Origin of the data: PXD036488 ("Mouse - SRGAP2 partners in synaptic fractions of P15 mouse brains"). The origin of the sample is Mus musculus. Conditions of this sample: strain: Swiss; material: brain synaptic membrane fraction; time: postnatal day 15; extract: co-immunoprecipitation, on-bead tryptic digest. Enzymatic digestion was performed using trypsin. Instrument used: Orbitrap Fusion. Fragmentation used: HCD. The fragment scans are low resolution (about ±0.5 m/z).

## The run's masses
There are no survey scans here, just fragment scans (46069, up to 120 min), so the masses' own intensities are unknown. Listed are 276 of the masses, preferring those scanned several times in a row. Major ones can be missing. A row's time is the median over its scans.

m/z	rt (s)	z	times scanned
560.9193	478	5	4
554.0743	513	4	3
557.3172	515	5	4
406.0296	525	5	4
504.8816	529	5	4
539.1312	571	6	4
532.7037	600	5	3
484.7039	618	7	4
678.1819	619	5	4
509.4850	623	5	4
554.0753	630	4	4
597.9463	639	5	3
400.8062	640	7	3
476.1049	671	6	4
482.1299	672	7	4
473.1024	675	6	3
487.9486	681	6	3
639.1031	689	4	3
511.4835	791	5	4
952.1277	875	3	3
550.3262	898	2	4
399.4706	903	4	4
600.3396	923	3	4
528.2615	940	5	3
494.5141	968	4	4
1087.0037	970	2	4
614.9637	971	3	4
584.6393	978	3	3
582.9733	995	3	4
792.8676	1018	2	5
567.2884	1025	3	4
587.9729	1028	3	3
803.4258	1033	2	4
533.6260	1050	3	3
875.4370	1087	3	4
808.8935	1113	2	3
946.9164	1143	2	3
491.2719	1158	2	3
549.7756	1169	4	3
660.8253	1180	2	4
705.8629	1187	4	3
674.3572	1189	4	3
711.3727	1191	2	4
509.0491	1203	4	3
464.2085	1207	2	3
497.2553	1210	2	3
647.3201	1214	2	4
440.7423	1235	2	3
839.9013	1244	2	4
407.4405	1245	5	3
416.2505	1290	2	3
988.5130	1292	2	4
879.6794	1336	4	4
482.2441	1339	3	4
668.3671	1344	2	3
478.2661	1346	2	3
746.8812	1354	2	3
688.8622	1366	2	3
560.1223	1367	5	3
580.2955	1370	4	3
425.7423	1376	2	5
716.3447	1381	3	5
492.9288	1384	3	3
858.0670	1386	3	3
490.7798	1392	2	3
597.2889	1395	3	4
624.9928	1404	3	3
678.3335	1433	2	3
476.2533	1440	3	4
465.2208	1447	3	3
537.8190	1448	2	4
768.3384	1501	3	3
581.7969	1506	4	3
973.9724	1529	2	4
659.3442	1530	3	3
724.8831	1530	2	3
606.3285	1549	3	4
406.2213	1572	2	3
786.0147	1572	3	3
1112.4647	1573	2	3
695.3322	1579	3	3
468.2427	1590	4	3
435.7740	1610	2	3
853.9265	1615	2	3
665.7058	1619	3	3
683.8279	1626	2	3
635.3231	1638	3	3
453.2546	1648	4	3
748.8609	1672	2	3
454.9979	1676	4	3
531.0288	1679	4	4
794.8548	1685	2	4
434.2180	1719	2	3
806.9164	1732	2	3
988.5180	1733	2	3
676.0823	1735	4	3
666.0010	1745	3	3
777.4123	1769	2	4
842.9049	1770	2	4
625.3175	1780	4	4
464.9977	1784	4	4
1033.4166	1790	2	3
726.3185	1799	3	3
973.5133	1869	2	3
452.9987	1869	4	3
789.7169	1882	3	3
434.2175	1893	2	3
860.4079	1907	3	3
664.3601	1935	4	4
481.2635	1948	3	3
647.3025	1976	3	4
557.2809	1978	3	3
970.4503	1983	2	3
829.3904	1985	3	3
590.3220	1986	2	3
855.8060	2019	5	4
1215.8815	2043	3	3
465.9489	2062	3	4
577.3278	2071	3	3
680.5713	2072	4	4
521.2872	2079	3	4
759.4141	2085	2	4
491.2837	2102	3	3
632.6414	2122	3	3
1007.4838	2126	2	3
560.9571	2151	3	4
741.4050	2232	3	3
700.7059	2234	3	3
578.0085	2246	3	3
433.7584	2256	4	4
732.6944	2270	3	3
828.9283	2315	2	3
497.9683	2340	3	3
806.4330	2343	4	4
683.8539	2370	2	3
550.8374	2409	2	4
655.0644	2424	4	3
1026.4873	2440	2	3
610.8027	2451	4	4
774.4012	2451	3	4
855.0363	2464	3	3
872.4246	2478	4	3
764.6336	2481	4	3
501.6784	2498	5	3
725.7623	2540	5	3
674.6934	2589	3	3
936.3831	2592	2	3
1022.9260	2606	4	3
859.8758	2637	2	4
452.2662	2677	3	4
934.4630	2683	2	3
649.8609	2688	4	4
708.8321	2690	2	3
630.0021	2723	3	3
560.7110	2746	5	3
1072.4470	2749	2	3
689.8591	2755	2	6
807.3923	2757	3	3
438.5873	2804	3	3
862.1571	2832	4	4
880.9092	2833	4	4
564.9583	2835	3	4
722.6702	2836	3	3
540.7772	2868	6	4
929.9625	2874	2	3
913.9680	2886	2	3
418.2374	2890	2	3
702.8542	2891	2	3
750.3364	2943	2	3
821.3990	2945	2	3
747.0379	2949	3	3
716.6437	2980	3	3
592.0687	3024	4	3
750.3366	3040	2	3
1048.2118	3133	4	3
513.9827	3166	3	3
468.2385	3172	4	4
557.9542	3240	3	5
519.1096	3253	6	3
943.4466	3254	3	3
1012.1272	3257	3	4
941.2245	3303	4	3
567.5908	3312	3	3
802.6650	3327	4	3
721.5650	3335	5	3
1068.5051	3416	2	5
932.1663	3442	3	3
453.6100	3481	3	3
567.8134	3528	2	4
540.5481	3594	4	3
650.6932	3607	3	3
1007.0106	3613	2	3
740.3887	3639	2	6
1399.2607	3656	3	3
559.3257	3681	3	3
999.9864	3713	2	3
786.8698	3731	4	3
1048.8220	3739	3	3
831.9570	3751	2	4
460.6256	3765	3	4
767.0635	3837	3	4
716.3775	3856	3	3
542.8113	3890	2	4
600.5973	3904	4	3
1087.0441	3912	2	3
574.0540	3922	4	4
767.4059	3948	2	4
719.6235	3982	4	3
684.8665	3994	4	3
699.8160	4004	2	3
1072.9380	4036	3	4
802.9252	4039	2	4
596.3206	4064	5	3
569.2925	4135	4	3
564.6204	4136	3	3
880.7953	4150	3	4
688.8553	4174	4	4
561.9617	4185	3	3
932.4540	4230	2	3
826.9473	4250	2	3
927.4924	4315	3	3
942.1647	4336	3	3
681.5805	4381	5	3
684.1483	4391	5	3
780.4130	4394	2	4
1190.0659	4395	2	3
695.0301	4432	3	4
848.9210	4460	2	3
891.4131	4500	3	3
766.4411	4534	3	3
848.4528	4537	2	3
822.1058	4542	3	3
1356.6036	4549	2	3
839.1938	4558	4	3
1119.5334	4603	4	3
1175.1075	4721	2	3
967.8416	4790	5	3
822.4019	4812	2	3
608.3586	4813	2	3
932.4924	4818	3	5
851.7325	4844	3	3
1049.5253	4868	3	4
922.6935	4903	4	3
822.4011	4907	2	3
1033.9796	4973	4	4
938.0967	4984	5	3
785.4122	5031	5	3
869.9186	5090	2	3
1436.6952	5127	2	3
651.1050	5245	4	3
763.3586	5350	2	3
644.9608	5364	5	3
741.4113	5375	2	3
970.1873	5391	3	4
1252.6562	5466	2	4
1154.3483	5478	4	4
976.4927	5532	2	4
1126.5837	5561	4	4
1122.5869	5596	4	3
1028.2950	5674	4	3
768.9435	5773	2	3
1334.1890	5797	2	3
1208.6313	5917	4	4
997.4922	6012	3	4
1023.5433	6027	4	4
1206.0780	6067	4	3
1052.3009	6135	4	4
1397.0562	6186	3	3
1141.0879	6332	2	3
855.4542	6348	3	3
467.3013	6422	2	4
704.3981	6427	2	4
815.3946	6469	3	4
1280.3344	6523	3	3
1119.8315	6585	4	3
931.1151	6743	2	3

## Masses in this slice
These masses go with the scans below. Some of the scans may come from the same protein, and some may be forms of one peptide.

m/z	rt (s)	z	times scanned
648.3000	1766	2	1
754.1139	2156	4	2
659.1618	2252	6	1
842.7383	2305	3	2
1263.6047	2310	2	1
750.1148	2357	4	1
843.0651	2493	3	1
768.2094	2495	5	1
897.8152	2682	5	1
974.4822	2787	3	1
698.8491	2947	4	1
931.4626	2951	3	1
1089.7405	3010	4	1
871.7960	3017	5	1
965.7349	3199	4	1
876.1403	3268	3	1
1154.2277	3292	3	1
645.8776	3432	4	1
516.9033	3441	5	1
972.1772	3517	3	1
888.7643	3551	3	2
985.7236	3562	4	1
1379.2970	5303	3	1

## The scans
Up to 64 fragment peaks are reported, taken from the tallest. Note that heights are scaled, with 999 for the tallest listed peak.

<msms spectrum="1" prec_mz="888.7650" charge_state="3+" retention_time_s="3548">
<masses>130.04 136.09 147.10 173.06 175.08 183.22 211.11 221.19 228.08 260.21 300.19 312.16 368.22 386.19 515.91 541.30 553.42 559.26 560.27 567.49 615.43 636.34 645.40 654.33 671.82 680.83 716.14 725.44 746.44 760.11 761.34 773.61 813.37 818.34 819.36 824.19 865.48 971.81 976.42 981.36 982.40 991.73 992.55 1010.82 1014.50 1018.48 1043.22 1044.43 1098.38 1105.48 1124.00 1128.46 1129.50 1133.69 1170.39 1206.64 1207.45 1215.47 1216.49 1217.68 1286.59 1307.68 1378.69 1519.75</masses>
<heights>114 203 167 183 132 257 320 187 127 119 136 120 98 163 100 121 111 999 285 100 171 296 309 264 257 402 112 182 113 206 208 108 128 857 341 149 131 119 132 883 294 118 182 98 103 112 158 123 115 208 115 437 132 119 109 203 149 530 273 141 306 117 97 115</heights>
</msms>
Ions assigned: 147.10 -> y1, 260.21 -> y2, 559.26 -> y5, 761.34 -> y7, 818.34 -> y8, 981.36 -> y9, 1128.46 -> y10, 1215.47 -> y11, 1286.59 -> y12, 175.08 -> b2, 992.55 -> b11, 1105.48 -> b12, 553.42 -> b12++, 1206.64 -> b13, 1307.68 -> b14, 1378.69 -> b15, 725.44 -> b16++, 130.04 -> y1-NH3, 541.30 -> y5-H2O, 228.08 -> b3-H2O, 386.19 -> b5-H2O, 636.34 -> b7-H2O, 645.40 -> b14-H2O++, 680.83 -> b15-H2O++, 654.33 -> b7 or b14++, 136.09 -> immonium Y, 560.27 -> y5 M+1, 819.36 -> y8 M+1, 982.40 -> y9 M+1, 1129.50 -> y10 M+1, 1207.45 -> b13 M+1, 1216.49 -> y11 M+1
Putative peptide: SSASAIHPPGSLTTAASFYGSDPSDLK
Posterior probability: 99%
Protein: Microtubule-associated tumor suppressor candidate 2 homolog (Mtus2, Q3UHD3)

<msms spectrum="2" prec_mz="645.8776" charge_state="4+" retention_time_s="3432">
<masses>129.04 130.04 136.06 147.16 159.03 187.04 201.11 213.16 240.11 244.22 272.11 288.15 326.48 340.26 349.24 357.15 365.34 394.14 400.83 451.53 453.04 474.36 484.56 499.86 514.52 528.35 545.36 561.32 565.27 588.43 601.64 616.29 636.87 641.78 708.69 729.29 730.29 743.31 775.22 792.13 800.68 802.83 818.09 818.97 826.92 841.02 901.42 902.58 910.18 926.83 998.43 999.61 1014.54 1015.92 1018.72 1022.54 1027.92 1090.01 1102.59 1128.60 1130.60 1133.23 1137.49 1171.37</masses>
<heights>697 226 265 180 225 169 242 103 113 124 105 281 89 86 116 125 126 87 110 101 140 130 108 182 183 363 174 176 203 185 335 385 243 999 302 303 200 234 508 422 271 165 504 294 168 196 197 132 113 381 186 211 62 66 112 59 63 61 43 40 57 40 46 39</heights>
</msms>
Ions assigned: 288.15 -> y2, 545.36 -> y4, 616.29 -> y5, 729.29 -> y6, 365.34 -> y6++, 400.83 -> y7++, 901.42 -> y8, 1014.54 -> y9, 743.31 -> y14++, 792.13 -> y15++, 528.35 -> y15+++, 775.22 -> y21+++, 818.09 -> y22+++, 357.15 -> b3, 998.43 -> b8, 499.86 -> b8++, 484.56 -> b13+++, 926.83 -> b17++, 1018.72 -> b19++, 802.83 -> b22+++, 240.11 -> b2-H2O, 451.53 -> b12+++ or y8++, 902.58 -> y8 M+1
Putative peptide: KEVFRPLKPAGEVDLTALAKELR
Posterior probability: 99%
Protein: non-specific serine/threonine protein kinase (mKIAA0687, Q6ZQ68)

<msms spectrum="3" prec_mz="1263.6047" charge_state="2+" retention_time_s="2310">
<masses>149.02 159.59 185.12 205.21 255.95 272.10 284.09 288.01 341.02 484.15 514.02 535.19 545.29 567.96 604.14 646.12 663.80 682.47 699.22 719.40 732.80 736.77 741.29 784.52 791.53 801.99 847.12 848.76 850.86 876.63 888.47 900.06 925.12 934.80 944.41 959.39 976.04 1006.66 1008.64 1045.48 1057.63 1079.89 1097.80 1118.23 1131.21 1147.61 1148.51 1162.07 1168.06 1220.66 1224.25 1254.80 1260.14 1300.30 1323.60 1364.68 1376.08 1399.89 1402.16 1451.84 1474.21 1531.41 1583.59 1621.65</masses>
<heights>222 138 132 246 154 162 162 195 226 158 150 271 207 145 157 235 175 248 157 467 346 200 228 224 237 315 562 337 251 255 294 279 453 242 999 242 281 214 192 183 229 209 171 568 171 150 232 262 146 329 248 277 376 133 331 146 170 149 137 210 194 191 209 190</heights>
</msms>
Ions assigned: 535.19 -> y5, 719.40 -> y7, 847.12 -> y8, 944.41 -> y9, 1057.63 -> y10, 1220.66 -> y11, 1118.23 -> y22++, 205.21 -> b2, 604.14 -> a7 or y6-H2O, 1254.80 -> parent-H2O++
Putative peptide: GFSPGEGTSEGNSVYLPKPSTSEAK
Posterior probability: 90%
Protein: Microtubule-associated tumor suppressor candidate 2 homolog (Mtus2, Q3UHD3)

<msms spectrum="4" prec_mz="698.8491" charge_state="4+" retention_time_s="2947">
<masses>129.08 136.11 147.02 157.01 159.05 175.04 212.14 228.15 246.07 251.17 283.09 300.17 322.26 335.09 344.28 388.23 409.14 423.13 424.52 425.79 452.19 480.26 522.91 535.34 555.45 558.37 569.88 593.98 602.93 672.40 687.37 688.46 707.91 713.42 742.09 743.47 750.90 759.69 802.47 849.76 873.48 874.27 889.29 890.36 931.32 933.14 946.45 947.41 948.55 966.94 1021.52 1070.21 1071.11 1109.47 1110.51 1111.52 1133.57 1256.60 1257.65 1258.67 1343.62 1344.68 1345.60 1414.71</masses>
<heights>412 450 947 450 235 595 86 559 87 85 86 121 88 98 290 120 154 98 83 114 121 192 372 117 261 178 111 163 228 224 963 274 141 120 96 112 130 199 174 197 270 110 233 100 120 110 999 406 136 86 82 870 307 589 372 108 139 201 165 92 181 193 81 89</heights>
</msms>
Compared with scan 1, this peptide measures about 128.09 Da heavier. The peaks in common include scan 1's b2. Shifted by that mass: that scan's y2 to 388.23 (y3 here), y5 to 687.37 (y6 here), y7 to 889.29 (y8 here), y8 to 946.45 (y9 here), y9 to 1109.47 (y10 here).
Ions assigned: 388.23 -> y3, 687.37 -> y6, 344.28 -> y6++, 802.47 -> y7, 889.29 -> y8, 946.45 -> y9, 1109.47 -> y10, 555.45 -> y10++, 1256.60 -> y11, 1343.62 -> y12, 672.40 -> y12++, 1414.71 -> y13, 743.47 -> y14++, 1021.52 -> y20++, 1070.21 -> y21++, 849.76 -> y25+++, 873.48 -> y26+++, 175.04 -> b2, 246.07 -> b3, 129.08 -> y1-H2O, 157.01 -> b2-H2O, 228.15 -> b3-H2O, 147.02 -> y1 or a2, 707.91 -> y13++ or y21-H2O+++, 759.69 -> y22+++ or b17-H2O++, 136.11 -> immonium Y, 688.46 -> y6 M+1, 890.36 -> y8 M+1, 947.41 -> y9 M+1, 1110.51 -> y10 M+1, 1257.65 -> y11 M+1
Putative peptide: SSASAIHPPGSLTTAASFYGSDPSDLKK
Posterior probability: 99%
Protein: Microtubule-associated tumor suppressor candidate 2 homolog (Mtus2, Q3UHD3)

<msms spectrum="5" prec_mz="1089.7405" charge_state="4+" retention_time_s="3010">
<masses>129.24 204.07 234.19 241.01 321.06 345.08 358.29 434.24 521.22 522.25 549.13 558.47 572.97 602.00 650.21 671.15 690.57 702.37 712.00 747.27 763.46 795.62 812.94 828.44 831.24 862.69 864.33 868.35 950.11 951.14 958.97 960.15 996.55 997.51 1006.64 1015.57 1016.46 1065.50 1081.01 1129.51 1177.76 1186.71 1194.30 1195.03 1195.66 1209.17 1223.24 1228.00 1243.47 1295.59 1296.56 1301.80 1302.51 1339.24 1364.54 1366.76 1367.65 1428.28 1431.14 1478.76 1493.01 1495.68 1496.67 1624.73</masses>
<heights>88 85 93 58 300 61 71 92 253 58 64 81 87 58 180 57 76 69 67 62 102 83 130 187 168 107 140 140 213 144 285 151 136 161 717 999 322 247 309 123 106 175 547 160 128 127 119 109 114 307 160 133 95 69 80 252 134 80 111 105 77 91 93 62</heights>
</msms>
Ions assigned: 234.19 -> y2, 321.06 -> y3, 434.24 -> y4, 521.22 -> y5, 650.21 -> y6, 763.46 -> y7, 864.33 -> y8, 1065.50 -> y10, 1295.59 -> y12, 1495.68 -> y14, 1624.73 -> y15, 812.94 -> y15++, 958.97 -> b17++, 1015.57 -> b18++, 1129.51 -> b20++, 1301.80 -> b23++, 1478.76 -> y14-NH3, 828.44 -> b14++ or b7, 868.35 -> b23+++ or y16-H2O++, 1194.30 -> b21++ or y11, 522.25 -> y5 M+1, 1296.56 -> y12 M+1, 1496.67 -> y14 M+1
Putative peptide: SHSTYDHVRDQTVESSSLPMESQEEEATENSTLESLSSK as its M+1 isotope
Posterior probability: 90%
Protein: Metabotropic glycine receptor (Gpr158, Q8C419)

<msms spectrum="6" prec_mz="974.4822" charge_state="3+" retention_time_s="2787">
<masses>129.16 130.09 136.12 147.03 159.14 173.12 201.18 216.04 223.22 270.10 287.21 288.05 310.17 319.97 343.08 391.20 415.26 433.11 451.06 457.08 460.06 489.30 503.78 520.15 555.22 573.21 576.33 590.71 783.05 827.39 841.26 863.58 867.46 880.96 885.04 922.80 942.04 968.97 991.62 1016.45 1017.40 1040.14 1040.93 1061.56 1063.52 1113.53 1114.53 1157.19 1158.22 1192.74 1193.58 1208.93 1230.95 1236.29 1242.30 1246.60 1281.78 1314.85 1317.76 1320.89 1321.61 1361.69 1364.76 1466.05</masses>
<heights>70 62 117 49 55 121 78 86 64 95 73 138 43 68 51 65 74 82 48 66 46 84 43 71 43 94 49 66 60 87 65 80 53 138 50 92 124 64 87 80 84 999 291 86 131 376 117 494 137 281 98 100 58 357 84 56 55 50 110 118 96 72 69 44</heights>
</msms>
Ions assigned: 147.03 -> y1, 489.30 -> y5, 576.33 -> y6, 1016.45 -> y11, 827.39 -> y17++, 991.62 -> y20++, 1040.14 -> y21++, 1113.53 -> y22++, 1157.19 -> y23++, 1192.74 -> y24++, 1236.29 -> y25++, 1317.76 -> y26++, 288.05 -> b3, 451.06 -> b4, 129.16 -> y1-H2O, 287.21 -> y3-H2O, 270.10 -> b3-H2O, 433.11 -> b4-H2O, 520.15 -> b5-H2O, 173.12 -> a2, 136.12 -> immonium Y
Putative peptide: SLSYSASFPEAQPGVREVPAANSSPSSAK
Posterior probability: 99%
Protein: Microtubule-associated serine/threonine-protein kinase 4 (Mast4, Q811L6)

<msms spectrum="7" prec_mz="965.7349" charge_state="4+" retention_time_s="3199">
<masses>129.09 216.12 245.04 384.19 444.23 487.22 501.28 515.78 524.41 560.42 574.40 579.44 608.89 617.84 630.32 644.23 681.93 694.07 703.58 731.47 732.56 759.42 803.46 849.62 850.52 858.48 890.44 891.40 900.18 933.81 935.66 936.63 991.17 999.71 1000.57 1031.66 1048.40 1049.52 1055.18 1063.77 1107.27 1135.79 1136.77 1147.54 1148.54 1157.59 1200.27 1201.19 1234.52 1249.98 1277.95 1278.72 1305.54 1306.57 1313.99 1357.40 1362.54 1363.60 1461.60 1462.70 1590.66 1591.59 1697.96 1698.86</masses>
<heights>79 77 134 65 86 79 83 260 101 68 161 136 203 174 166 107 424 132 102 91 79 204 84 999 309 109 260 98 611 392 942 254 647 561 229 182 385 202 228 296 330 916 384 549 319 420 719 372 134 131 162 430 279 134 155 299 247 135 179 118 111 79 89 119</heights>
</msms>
Ions assigned: 803.46 -> y8, 1157.59 -> y12, 579.44 -> y12++, 694.07 -> y15++, 1697.96 -> y18, 849.62 -> y18++, 900.18 -> y19++, 935.66 -> y20++, 999.71 -> y21++, 1063.77 -> y22++, 1107.27 -> y23++, 1135.79 -> y24++, 1200.27 -> y25++, 1249.98 -> y26++, 1277.95 -> y27++, 1313.99 -> y28++, 1357.40 -> y29++, 501.28 -> b5, 630.32 -> b6, 759.42 -> b7, 890.44 -> b8, 1048.40 -> b10, 1147.54 -> b11, 1234.52 -> b12, 617.84 -> b12++, 1305.54 -> b13, 1362.54 -> b14, 681.93 -> b14++, 1461.60 -> b15, 731.47 -> b15++, 1590.66 -> b16, 1031.66 -> b21++, 487.22 -> b9-H2O++, 574.40 -> y5 or b11++, 891.40 -> b8 M+1, 1049.52 -> b10 M+1, 1148.54 -> b11 M+1, 1306.57 -> b13 M+1, 1363.60 -> b14 M+1, 1462.70 -> b15 M+1, 1591.59 -> b16 M+1
Putative peptide: RGSSLEEMTGVSAGVEGSQQATPTLSAAPAGEAGTRLTGK
Posterior probability: 99%
Protein: Microtubule-associated tumor suppressor candidate 2 homolog (Mtus2, Q3UHD3)

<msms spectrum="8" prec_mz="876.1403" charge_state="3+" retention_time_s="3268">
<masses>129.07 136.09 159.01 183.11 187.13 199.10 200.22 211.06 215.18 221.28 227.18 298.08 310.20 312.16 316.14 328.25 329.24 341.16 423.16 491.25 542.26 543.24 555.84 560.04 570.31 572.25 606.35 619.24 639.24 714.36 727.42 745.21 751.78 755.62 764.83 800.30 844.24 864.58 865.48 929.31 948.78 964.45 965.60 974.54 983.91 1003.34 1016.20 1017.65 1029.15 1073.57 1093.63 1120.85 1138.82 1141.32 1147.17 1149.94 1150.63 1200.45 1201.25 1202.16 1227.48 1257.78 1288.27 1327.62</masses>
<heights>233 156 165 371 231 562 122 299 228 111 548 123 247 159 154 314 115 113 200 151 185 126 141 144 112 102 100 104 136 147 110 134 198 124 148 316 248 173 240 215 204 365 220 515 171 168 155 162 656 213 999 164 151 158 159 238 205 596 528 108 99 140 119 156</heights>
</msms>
Ions assigned: 491.25 -> y4, 800.30 -> y7, 974.54 -> y9, 1073.57 -> y10, 929.31 -> y17++, 964.45 -> y18++, 1029.15 -> y19++, 1093.63 -> y20++, 1200.45 -> y22++, 227.18 -> b2, 328.25 -> b3, 570.31 -> b5, 129.07 -> y1-H2O, 310.20 -> b3-H2O, 199.10 -> a2
Putative peptide: LLTLEEAQARTQAQVSSPIVTENK
Posterior probability: 99%
Protein: Rho GTPase-activating protein 32 (Arhgap32, Q811P8)

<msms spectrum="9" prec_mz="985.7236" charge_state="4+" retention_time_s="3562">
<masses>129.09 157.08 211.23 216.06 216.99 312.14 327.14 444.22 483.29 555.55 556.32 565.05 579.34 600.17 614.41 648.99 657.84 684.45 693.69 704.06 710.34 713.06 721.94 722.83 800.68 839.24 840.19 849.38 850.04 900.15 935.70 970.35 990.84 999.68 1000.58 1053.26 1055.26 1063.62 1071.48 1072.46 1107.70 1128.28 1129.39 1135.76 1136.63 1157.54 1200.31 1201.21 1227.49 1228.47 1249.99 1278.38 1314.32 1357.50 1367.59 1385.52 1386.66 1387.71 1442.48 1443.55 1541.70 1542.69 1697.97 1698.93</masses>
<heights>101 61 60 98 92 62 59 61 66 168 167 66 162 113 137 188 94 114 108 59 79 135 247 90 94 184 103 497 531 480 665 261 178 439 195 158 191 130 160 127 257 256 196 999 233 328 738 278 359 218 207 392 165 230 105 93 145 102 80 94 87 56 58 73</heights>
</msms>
Ions assigned: 1157.54 -> y12, 579.34 -> y12++, 1386.66 -> y15, 1697.97 -> y18, 849.38 -> y18++, 900.15 -> y19++, 935.70 -> y20++, 999.68 -> y21++, 1063.62 -> y22++, 1135.76 -> y24++, 1200.31 -> y25++, 1249.99 -> y26++, 1278.38 -> y27++, 710.34 -> b6, 839.24 -> b7, 970.35 -> b8, 1128.28 -> b10, 1227.49 -> b11, 614.41 -> b11++, 1314.32 -> b12, 657.84 -> b12++, 1385.52 -> b13, 1442.48 -> b14, 721.94 -> b14++, 1541.70 -> b15, 483.29 -> b5-H3PO4, 1053.26 -> b9-H2O, 1367.59 -> b13-H2O, 1443.55 -> b15-H3PO4, 129.09 -> a1 or y1-H2O, 693.69 -> b13++ or y15++, 800.68 -> y25+++ or y17++, 1071.48 -> b9 or b21++, 1357.50 -> y29++ or a13, 840.19 -> b7 M+1, 1387.71 -> y15 M+1, 1542.69 -> b15 M+1, 1698.93 -> y18 M+1
Putative peptide: RGSS(+79.97)LEEMTGVSAGVEGSQQATPTLSAAPAGEAGTRLTGK
Posterior probability: 50%
Runners-up: RGS(+79.97)SLEEMTGVSAGVEGSQQATPTLSAAPAGEAGTRLTGK (confidence 45%)
Protein: Microtubule-associated tumor suppressor candidate 2 homolog (Mtus2, Q3UHD3)

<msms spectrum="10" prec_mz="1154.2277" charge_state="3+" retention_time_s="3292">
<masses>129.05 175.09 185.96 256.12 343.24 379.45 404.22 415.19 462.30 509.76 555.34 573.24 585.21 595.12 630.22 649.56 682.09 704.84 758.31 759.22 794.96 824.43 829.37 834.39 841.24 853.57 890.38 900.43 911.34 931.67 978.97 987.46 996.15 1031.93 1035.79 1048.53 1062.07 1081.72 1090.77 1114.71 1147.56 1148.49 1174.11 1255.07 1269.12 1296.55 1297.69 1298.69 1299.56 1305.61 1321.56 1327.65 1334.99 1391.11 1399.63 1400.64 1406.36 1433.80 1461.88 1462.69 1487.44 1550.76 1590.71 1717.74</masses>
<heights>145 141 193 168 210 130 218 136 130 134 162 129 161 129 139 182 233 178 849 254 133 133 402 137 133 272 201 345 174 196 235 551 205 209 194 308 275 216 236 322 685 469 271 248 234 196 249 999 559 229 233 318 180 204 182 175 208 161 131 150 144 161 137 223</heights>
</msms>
Against scan 7, the neutral mass is about 399.25 Da lighter. Recurring here: scan 7's b6, b8, b10, b11, b13, b14++, b16 and b21++. Shifted by that mass: that scan's y8 to 404.22 (y4 here), y12 to 758.31 (y8 here), y18 to 1298.69 (y14 here).
Ions assigned: 175.09 -> y1, 404.22 -> y4, 758.31 -> y8, 829.37 -> y9, 415.19 -> y9++, 900.43 -> y10, 987.46 -> y11, 1298.69 -> y14, 1399.63 -> y15, 630.22 -> b6, 890.38 -> b8, 1048.53 -> b10, 1147.56 -> b11, 1305.61 -> b13, 682.09 -> b14++, 1590.71 -> b16, 824.43 -> b17++, 996.15 -> b20++, 1031.93 -> b21++, 573.24 -> y6-NH3, 1717.74 -> b18-NH3, 129.05 -> a1, 759.22 -> y8 M+1, 1148.49 -> b11 M+1, 1299.56 -> y14 M+1
Putative peptide: RGSSLEEMTGVSAGVEGSQQATPTLSAAPAGEAGTR
Posterior probability: 99%
Protein: Microtubule-associated tumor suppressor candidate 2 homolog (Mtus2, Q3UHD3)

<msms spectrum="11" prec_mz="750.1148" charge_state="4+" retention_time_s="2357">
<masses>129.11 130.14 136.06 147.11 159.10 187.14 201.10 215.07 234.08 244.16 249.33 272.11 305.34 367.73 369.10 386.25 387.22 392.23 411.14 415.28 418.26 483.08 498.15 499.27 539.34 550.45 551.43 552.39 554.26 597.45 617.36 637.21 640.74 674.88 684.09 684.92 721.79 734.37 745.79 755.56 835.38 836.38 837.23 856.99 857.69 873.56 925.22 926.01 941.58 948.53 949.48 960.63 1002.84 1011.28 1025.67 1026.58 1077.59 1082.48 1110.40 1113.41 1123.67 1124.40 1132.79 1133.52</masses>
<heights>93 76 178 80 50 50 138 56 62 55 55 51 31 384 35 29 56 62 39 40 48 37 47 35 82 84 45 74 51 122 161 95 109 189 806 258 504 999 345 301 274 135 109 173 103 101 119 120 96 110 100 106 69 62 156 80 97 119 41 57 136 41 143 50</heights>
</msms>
Ions assigned: 147.11 -> y1, 234.08 -> y2, 392.23 -> y4, 637.21 -> y7, 734.37 -> y8, 367.73 -> y8++, 835.38 -> y9, 418.26 -> y9++, 948.53 -> y10, 1077.59 -> y11, 539.34 -> y11++, 415.28 -> b4, 552.39 -> b5, 856.99 -> b15++, 617.36 -> b16+++, 1025.67 -> b18++, 684.09 -> b18+++, 721.79 -> b19+++, 1132.79 -> b20++, 755.56 -> b20+++, 129.11 -> y1-H2O, 1123.67 -> b20-H2O++, 550.45 -> y6 or b10++, 1082.48 -> b19++ or b10-NH3, 745.79 -> parent-H2O++++, 136.06 -> immonium Y, 836.38 -> y9 M+1
Putative peptide: MEGPHGLDVYNERITHAELTPSSASASK
Posterior probability: 99%
Protein: Microtubule-associated tumor suppressor candidate 2 homolog (Mtus2, Q3UHD3)

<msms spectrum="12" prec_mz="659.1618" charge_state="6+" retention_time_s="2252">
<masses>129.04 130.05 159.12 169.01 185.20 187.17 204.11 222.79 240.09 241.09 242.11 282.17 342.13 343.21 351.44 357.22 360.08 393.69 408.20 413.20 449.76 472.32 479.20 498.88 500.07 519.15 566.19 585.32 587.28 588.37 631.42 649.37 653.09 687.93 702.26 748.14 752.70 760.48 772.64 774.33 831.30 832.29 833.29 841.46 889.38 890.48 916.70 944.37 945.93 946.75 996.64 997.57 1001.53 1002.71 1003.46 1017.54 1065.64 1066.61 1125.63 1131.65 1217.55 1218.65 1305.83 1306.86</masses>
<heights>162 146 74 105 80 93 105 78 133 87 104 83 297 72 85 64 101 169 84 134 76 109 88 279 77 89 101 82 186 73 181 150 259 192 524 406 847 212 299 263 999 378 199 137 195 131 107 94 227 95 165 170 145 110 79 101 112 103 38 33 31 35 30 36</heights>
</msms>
Ions assigned: 204.11 -> y2, 408.20 -> y4, 649.37 -> y6, 393.69 -> y7++, 996.64 -> y9, 498.88 -> y9++, 1125.63 -> y10, 1217.55 -> y20++, 472.32 -> b4, 587.28 -> b5, 702.26 -> b6, 831.30 -> b7, 944.37 -> b8, 1001.53 -> b9, 687.93 -> b18+++, 129.04 -> y1-H2O, 187.17 -> y2-NH3, 631.42 -> y6-H2O, 342.13 -> b3-NH3, 945.93 -> y24+++ or y16++, 588.37 -> b5 M+1, 832.29 -> b7 M+1, 1002.71 -> b9 M+1
Putative peptide: SRDLDDELGNSNLSRPQYHSHFQKEPLHLQGFGK
Posterior probability: 99%
Protein: Microtubule-associated tumor suppressor candidate 2 homolog (Mtus2, Q3UHD3)

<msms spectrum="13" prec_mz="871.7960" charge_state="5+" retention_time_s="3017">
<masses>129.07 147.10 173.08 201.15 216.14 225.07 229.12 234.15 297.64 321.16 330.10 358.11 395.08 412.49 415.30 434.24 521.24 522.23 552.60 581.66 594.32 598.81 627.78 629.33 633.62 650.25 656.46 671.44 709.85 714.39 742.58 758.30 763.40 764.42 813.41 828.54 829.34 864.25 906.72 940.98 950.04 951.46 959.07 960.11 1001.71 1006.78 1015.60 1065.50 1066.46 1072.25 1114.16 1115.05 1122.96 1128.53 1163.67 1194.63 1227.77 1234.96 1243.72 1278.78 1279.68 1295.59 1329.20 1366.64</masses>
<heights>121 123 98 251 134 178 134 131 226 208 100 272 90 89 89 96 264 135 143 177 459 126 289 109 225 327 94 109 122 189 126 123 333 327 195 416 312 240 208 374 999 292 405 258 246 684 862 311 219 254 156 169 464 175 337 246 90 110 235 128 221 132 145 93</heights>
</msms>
Ions assigned: 147.10 -> y1, 234.15 -> y2, 321.16 -> y3, 434.24 -> y4, 521.24 -> y5, 650.25 -> y6, 763.40 -> y7, 951.46 -> y9, 1065.50 -> y10, 1194.63 -> y11, 1295.59 -> y12, 1366.64 -> y13, 1115.05 -> y20++, 1163.67 -> y21++, 225.07 -> b2, 714.39 -> b12++, 828.54 -> b14++, 959.07 -> b17++, 1015.60 -> b18++, 709.85 -> b19+++, 129.07 -> y1-H2O, 216.14 -> y2-H2O, 395.08 -> b4-H2O
Putative peptide: SHSTYDHVRDQTVESSSLPMESQEEEATENSTLESLSSK
Posterior probability: 99%
Protein: Metabotropic glycine receptor (Gpr158, Q8C419)

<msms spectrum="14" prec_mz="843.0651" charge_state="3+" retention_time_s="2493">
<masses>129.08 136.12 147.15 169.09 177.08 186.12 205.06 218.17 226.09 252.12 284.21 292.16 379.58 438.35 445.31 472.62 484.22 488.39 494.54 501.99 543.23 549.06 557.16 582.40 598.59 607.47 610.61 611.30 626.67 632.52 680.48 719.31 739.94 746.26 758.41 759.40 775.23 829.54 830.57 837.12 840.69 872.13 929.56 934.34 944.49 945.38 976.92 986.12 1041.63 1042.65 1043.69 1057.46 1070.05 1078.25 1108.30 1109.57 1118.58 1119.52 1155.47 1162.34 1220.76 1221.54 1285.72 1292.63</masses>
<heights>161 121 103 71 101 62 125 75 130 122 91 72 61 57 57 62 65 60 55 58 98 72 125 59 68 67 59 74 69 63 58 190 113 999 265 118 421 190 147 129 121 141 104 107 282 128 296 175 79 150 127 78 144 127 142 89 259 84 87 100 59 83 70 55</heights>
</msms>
Relative to scan 3, the neutral mass is about 0.98 Da heavier. Recurring here: that scan's b2, y7, y9, y10, y11 and y22++.
Ions assigned: 147.15 -> y1, 218.17 -> y2, 719.31 -> y7, 944.49 -> y9, 1057.46 -> y10, 1220.76 -> y11, 976.92 -> y19++, 1041.63 -> y20++, 1070.05 -> y21++, 1118.58 -> y22++, 746.26 -> y22+++, 1162.34 -> y23++, 775.23 -> y23+++, 205.06 -> b2, 292.16 -> b3, 840.69 -> b17++, 1155.47 -> b23++, 129.08 -> y1-H2O, 829.54 -> y8-H2O, 1109.57 -> y22-H2O++, 557.16 -> b6-H2O, 177.08 -> a2, 837.12 -> parent-H2O+++, 136.12 -> immonium Y, 945.38 -> y9 M+1
Putative peptide: GFSPGEGTSEGN(+0.98)SVYLPKPSTSEAK
Posterior probability: 80%
Runners-up: other (confidence 20%)
Protein: Microtubule-associated tumor suppressor candidate 2 homolog (Mtus2, Q3UHD3), if the peptide is right

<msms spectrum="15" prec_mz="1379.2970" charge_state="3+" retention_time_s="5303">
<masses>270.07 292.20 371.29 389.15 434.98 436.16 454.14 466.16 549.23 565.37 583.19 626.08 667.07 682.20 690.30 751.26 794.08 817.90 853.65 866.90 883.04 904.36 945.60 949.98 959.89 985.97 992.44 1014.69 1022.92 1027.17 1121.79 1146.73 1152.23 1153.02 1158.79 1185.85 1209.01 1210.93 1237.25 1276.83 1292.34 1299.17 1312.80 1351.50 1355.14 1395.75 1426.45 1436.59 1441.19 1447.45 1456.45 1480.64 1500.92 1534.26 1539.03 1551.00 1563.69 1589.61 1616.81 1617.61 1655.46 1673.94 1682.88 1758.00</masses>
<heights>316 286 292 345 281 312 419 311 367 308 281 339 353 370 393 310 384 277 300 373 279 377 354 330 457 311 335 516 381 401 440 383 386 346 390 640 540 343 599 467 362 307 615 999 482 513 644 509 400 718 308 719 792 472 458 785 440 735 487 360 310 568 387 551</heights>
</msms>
Ions assigned: -
Putative peptide: unknown

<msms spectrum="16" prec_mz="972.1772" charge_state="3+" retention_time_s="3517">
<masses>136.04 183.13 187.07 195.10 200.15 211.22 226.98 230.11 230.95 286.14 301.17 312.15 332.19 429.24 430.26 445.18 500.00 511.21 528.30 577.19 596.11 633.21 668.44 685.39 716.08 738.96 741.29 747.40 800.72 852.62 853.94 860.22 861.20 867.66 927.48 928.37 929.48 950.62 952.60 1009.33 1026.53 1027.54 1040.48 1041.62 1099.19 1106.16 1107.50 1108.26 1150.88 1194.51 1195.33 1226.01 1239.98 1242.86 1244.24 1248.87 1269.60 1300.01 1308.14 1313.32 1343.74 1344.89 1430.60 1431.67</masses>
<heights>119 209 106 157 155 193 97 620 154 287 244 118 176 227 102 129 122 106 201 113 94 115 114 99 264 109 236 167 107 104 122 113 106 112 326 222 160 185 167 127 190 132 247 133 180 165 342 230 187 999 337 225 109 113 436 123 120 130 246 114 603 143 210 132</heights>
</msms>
Ions assigned: 332.19 -> y3, 445.18 -> y4, 741.29 -> y8, 927.48 -> y10, 1026.53 -> y11, 952.60 -> y18++, 668.44 -> y19+++, 1107.50 -> y21++, 1150.88 -> y22++, 1194.51 -> y23++, 1308.14 -> y25++, 230.11 -> b2, 301.17 -> b3, 429.24 -> b4, 528.30 -> b5, 187.07 -> y2-NH3, 511.21 -> b5-NH3, 685.39 -> b7-NH3, 136.04 -> immonium Y, 928.37 -> y10 M+1, 1027.54 -> y11 M+1
Putative peptide: TQAQVSSPIVTENKYIEVGEGPAALQGK
Posterior probability: 90%
Protein: Rho GTPase-activating protein 32 (Arhgap32, Q811P8)

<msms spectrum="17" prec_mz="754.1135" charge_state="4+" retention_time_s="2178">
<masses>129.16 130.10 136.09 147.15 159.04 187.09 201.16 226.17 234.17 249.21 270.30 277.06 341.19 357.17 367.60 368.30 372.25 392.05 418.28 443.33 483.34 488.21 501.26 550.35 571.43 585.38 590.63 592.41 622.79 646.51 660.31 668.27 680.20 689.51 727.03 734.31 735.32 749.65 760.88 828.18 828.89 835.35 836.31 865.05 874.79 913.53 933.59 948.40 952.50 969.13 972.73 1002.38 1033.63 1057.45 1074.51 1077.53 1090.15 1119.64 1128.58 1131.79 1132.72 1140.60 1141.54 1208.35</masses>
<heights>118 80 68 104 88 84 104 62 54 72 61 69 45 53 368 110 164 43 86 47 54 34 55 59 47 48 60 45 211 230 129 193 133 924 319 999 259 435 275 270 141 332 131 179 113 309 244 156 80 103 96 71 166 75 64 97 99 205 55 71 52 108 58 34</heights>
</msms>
Against scan 11, the neutral mass is about 15.99 Da heavier. Recurring here: that scan's y1, y2, y4, y8, y8++, y9, y10 and y11. Moved by the same mass, divided by the ion's charge: scan 11's b15++ to 865.05, b16+++ to 622.79, b18++ to 1033.63, b18+++ to 689.51, b19+++ to 727.03.
Ions assigned: 147.15 -> y1, 234.17 -> y2, 392.05 -> y4, 550.35 -> y6, 734.31 -> y8, 367.60 -> y8++, 835.35 -> y9, 948.40 -> y10, 1077.53 -> y11, 828.89 -> y16++, 913.53 -> y26+++, 277.06 -> b2, 952.50 -> b9, 680.20 -> b12++, 865.05 -> b15++, 933.59 -> b16++, 622.79 -> b16+++, 969.13 -> b17++, 646.51 -> b17+++, 1033.63 -> b18++, 689.51 -> b18+++, 1090.15 -> b19++, 727.03 -> b19+++, 1140.60 -> b20++, 760.88 -> b20+++, 874.79 -> b24+++, 129.16 -> y1-H2O, 418.28 -> y9++ or b8-H2O++, 749.65 -> parent-H2O++++, 136.09 -> immonium Y, 735.32 -> y8 M+1, 836.31 -> y9 M+1
Putative peptide: M(+15.99)EGPHGLDVYNERITHAELTPSSASASK
Posterior probability: 90%
Protein: Microtubule-associated tumor suppressor candidate 2 homolog (Mtus2, Q3UHD3)

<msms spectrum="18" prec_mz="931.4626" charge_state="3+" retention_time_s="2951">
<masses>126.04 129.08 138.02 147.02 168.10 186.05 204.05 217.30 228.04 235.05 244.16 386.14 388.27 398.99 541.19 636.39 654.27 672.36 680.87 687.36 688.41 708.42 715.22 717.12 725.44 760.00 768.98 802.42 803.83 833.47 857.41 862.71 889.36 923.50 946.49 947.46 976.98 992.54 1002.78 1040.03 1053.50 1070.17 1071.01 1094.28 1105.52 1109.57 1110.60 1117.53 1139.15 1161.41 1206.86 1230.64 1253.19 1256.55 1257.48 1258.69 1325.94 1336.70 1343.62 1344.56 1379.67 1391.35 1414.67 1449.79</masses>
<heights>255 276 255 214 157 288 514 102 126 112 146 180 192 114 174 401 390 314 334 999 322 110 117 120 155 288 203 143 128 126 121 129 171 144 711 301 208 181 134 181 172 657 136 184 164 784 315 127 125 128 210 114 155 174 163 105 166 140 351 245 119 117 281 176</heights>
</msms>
Same neutral mass as scan 4, in a different charge state and at about the same time. The peaks in common include scan 4's y8, y9, y10, y11, y12, y12++, y13 and y21++.
Ions assigned: 388.27 -> y3, 687.36 -> y6, 802.42 -> y7, 889.36 -> y8, 946.49 -> y9, 1109.57 -> y10, 1256.55 -> y11, 1343.62 -> y12, 672.36 -> y12++, 1414.67 -> y13, 1070.17 -> y21++, 1230.64 -> y24++, 992.54 -> b11, 1105.52 -> b12, 1449.79 -> b16, 725.44 -> b16++, 768.98 -> b17++, 1053.50 -> b22++, 129.08 -> y1-H2O, 228.04 -> b3-H2O, 386.14 -> b5-H2O, 680.87 -> b15-H2O++, 833.47 -> b18-H2O++, 147.02 -> y1 or a2, 654.27 -> b7 or b14++, 688.41 -> y6 M+1, 947.46 -> y9 M+1, 1110.60 -> y10 M+1, 1257.48 -> y11 M+1, 1344.56 -> y12 M+1
Putative peptide: SSASAIHPPGSLTTAASFYGSDPSDLKK
Posterior probability: 99%
Protein: Microtubule-associated tumor suppressor candidate 2 homolog (Mtus2, Q3UHD3)

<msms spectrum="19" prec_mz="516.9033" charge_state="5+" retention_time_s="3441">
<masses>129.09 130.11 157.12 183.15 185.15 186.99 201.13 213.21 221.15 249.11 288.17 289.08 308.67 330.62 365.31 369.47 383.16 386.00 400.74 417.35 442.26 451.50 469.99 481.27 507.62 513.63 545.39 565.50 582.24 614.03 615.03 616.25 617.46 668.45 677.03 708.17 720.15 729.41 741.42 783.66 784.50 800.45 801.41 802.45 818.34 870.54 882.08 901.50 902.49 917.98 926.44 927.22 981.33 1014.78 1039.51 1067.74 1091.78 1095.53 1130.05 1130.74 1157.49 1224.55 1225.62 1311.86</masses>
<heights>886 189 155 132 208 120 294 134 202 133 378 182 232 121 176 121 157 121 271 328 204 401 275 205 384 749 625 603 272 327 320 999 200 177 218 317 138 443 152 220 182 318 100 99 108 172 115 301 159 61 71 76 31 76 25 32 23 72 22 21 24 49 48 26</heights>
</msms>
The same neutral mass as scan 2, in a different charge state and at about the same time. Shared peaks include scan 2's y4, y5, y6, y6++, y7++, y8, y9 and y22+++.
Ions assigned: 288.17 -> y2, 417.35 -> y3, 545.39 -> y4, 616.25 -> y5, 308.67 -> y5++, 729.41 -> y6, 365.31 -> y6++, 800.45 -> y7, 400.74 -> y7++, 901.50 -> y8, 1014.78 -> y9, 565.50 -> y10++, 708.17 -> y13++, 1039.51 -> y19++, 818.34 -> y22+++, 330.62 -> b5++, 870.54 -> b7, 1095.53 -> b9, 677.03 -> b12++, 926.44 -> b17++, 157.12 -> y1-H2O, 882.08 -> b16-H2O++, 451.50 -> y8++ or b12+++, 513.63 -> parent-H2O^5, 801.41 -> y7 M+1, 902.49 -> y8 M+1
Putative peptide: KEVFRPLKPAGEVDLTALAKELR
Posterior probability: 99%
Protein: non-specific serine/threonine protein kinase (mKIAA0687, Q6ZQ68)

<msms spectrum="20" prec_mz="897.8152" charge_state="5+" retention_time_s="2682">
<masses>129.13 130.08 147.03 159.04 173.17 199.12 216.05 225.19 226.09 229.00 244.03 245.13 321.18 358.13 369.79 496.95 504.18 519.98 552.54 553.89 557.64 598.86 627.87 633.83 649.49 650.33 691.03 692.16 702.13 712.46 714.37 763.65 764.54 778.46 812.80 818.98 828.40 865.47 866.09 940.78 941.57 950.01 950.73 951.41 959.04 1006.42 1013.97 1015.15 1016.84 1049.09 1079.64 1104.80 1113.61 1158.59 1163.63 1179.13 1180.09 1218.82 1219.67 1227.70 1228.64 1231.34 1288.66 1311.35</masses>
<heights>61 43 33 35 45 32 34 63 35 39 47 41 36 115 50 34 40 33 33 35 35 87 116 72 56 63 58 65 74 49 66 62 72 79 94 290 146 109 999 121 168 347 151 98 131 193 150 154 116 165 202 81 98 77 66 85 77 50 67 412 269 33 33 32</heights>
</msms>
Ions assigned: 147.03 -> y1, 649.49 -> y6, 778.46 -> y7, 496.95 -> y9++, 1079.64 -> y10, 712.46 -> y13++, 941.57 -> y17++, 1113.61 -> y20++, 1179.13 -> y21++, 1227.70 -> y22++, 818.98 -> y22+++, 714.37 -> b12++, 959.04 -> b17++, 129.13 -> y1-H2O, 1104.80 -> y20-H2O++, 950.01 -> b17-H2O++, 812.80 -> y15++ or y22-H2O+++, 828.40 -> b7 or b14++
Putative peptide: SHSTYDHVRDQTVESSSLPMESQEEEATENSTLESLSSKK as its M+2 isotope
Posterior probability: 90%
Protein: Metabotropic glycine receptor (Gpr158, Q8C419)

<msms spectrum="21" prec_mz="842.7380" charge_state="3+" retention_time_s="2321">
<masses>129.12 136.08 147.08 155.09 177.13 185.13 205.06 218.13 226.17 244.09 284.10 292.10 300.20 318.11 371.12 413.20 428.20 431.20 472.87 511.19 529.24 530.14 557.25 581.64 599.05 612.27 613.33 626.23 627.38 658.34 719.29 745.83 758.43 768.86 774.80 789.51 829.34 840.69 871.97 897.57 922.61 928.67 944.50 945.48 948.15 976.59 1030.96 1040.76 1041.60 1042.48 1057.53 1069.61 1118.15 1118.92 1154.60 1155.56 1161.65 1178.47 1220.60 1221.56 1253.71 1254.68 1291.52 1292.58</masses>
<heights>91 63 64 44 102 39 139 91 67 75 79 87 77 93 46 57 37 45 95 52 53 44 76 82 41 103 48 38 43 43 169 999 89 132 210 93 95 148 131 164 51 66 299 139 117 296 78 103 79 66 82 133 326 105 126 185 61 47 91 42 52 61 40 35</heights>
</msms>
The same neutral mass as scan 3, in a different charge state and at about the same time. Shared peaks include that scan's b2, y7, y9, y10, y11 and y22++.
Ions assigned: 147.08 -> y1, 218.13 -> y2, 719.29 -> y7, 944.50 -> y9, 472.87 -> y9++, 1057.53 -> y10, 529.24 -> y10++, 1220.60 -> y11, 789.51 -> y15++, 897.57 -> y17++, 948.15 -> y18++, 976.59 -> y19++, 1069.61 -> y21++, 1118.15 -> y22++, 745.83 -> y22+++, 1161.65 -> y23++, 774.80 -> y23+++, 205.06 -> b2, 292.10 -> b3, 840.69 -> b17++, 129.12 -> y1-H2O, 829.34 -> y8-H2O, 371.12 -> b4-H2O, 428.20 -> b5-H2O, 557.25 -> b6-H2O, 177.13 -> a2, 136.08 -> immonium Y, 945.48 -> y9 M+1, 1221.56 -> y11 M+1
Putative peptide: GFSPGEGTSEGNSVYLPKPSTSEAK
Posterior probability: 99%
Protein: Microtubule-associated tumor suppressor candidate 2 homolog (Mtus2, Q3UHD3)

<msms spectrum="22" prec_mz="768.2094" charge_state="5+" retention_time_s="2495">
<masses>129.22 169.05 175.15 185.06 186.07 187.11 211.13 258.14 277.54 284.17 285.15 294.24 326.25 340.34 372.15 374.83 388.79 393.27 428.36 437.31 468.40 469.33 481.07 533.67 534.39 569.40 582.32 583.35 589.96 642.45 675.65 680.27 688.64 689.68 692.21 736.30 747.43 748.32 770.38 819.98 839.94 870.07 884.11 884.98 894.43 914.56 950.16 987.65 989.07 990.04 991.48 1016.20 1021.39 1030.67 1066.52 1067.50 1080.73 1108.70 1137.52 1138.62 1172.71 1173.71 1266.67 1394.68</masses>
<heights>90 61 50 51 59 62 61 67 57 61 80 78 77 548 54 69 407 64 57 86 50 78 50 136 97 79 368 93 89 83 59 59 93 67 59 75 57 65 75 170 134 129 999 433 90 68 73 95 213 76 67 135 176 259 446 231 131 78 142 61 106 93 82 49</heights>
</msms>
Ions assigned: 284.17 -> y2, 186.07 -> y3++, 1066.52 -> y10, 533.67 -> y10++, 1137.52 -> y11, 569.40 -> y11++, 1266.67 -> y12, 1394.68 -> y13, 747.43 -> y14++, 839.94 -> y16++, 987.65 -> y19++, 989.07 -> y28+++, 372.15 -> b3, 469.33 -> b4, 582.32 -> b5, 340.34 -> b6++, 388.79 -> b7++, 437.31 -> b8++, 819.98 -> b15++, 884.11 -> b16++, 1030.67 -> b19++, 1108.70 -> b21++, 1172.71 -> b22++, 129.22 -> y1-H2O, 1021.39 -> y29+++ or b19-H2O++, 583.35 -> b5 M+1, 1067.50 -> y10 M+1, 1138.62 -> y11 M+1
Putative peptide: TNRPLPPPPSQRPAEQPPVVGQVQEAPSIGLNNSHK
Posterior probability: 99%
Protein: Rho GTPase-activating protein 32 (Arhgap32, Q811P8)

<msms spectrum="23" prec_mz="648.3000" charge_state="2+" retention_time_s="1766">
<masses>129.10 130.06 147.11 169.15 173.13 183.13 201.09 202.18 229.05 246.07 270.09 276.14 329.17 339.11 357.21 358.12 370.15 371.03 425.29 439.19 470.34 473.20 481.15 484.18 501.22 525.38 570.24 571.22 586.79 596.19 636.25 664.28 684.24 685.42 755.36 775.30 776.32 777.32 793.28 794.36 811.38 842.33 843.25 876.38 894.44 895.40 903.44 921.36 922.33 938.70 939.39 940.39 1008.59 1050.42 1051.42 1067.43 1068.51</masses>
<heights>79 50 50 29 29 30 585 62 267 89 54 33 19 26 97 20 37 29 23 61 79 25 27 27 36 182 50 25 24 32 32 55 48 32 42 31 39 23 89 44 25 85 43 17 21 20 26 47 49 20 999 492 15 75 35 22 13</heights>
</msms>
Ions assigned: 147.11 -> y1, 276.14 -> y2, 439.19 -> y3, 570.24 -> y4, 684.24 -> y5, 755.36 -> y6, 842.33 -> y7, 939.39 -> y8, 470.34 -> y8++, 1067.43 -> y9, 229.05 -> b2, 357.21 -> b3, 129.10 -> y1-H2O, 921.36 -> y8-H2O, 922.33 -> y8-NH3, 1050.42 -> y9-NH3, 525.38 -> y9-H2O++, 339.11 -> b3-H2O, 201.09 -> a2, 329.17 -> a3, 358.12 -> b3 M+1, 571.22 -> y4 M+1, 843.25 -> y7 M+1, 940.39 -> y8 M+1, 1051.42 -> y9-NH3 M+1, 1068.51 -> y9 M+1
Putative peptide: DLQPSANMYEK
Posterior probability: 99%
Protein: Microtubule-associated tumor suppressor candidate 2 homolog (Mtus2, Q3UHD3)

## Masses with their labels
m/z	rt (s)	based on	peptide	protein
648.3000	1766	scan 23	DLQPSANMYEK	Mtus2
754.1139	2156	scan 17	M(+15.99)EGPHGLDVYNERITHAELTPSSASASK	Mtus2
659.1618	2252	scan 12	SRDLDDELGNSNLSRPQYHSHFQKEPLHLQGFGK	Mtus2
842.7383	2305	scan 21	GFSPGEGTSEGNSVYLPKPSTSEAK	Mtus2
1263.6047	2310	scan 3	GFSPGEGTSEGNSVYLPKPSTSEAK	Mtus2
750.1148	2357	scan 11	MEGPHGLDVYNERITHAELTPSSASASK	Mtus2
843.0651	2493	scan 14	GFSPGEGTSEGN(+0.98)SVYLPKPSTSEAK (uncertain)	Mtus2, if the peptide is right
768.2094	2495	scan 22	TNRPLPPPPSQRPAEQPPVVGQVQEAPSIGLNNSHK	Arhgap32
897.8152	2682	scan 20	SHSTYDHVRDQTVESSSLPMESQEEEATENSTLESLSSKK as its M+2 isotope	Gpr158
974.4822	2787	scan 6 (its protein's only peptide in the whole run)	SLSYSASFPEAQPGVREVPAANSSPSSAK	Mast4 (rests on one peptide)
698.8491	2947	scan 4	SSASAIHPPGSLTTAASFYGSDPSDLKK	Mtus2
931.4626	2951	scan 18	SSASAIHPPGSLTTAASFYGSDPSDLKK	Mtus2
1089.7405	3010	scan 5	SHSTYDHVRDQTVESSSLPMESQEEEATENSTLESLSSK as its M+1 isotope	Gpr158
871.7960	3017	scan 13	SHSTYDHVRDQTVESSSLPMESQEEEATENSTLESLSSK	Gpr158
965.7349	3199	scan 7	RGSSLEEMTGVSAGVEGSQQATPTLSAAPAGEAGTRLTGK	Mtus2
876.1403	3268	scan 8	LLTLEEAQARTQAQVSSPIVTENK	Arhgap32
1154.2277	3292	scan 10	RGSSLEEMTGVSAGVEGSQQATPTLSAAPAGEAGTR	Mtus2
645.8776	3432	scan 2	KEVFRPLKPAGEVDLTALAKELR	non-specific serine/threonine protein kinase (Q6ZQ68)
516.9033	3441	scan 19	KEVFRPLKPAGEVDLTALAKELR	non-specific serine/threonine protein kinase (Q6ZQ68)
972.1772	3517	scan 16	TQAQVSSPIVTENKYIEVGEGPAALQGK	Arhgap32
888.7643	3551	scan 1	SSASAIHPPGSLTTAASFYGSDPSDLK	Mtus2
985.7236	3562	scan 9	RGSS(+79.97)LEEMTGVSAGVEGSQQATPTLSAAPAGEAGTRLTGK (site uncertain)	Mtus2
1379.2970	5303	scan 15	not assigned	-

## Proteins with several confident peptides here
- Scans 1, 3, 4, 7, 9, 10, 11, 12, 17, 18, 21 and 23: 8 peptides of Microtubule-associated tumor suppressor candidate 2 homolog (Mtus2, Q3UHD3). These scans cover residues 53-86, 221-245, 254-281, 362-401, 673-683 and 777-804 of its 1353 residues. Scan 14 may belong here too.
- Scans 5, 13 and 20: 2 peptides of Metabotropic glycine receptor (Gpr158, Q8C419). These scans cover residues 817-856 of its 1200 residues.
- Scans 8, 16 and 22: 3 peptides of Rho GTPase-activating protein 32 (Arhgap32, Q811P8). These scans cover residues 597-634 and 1306-1341 of its 2089 residues.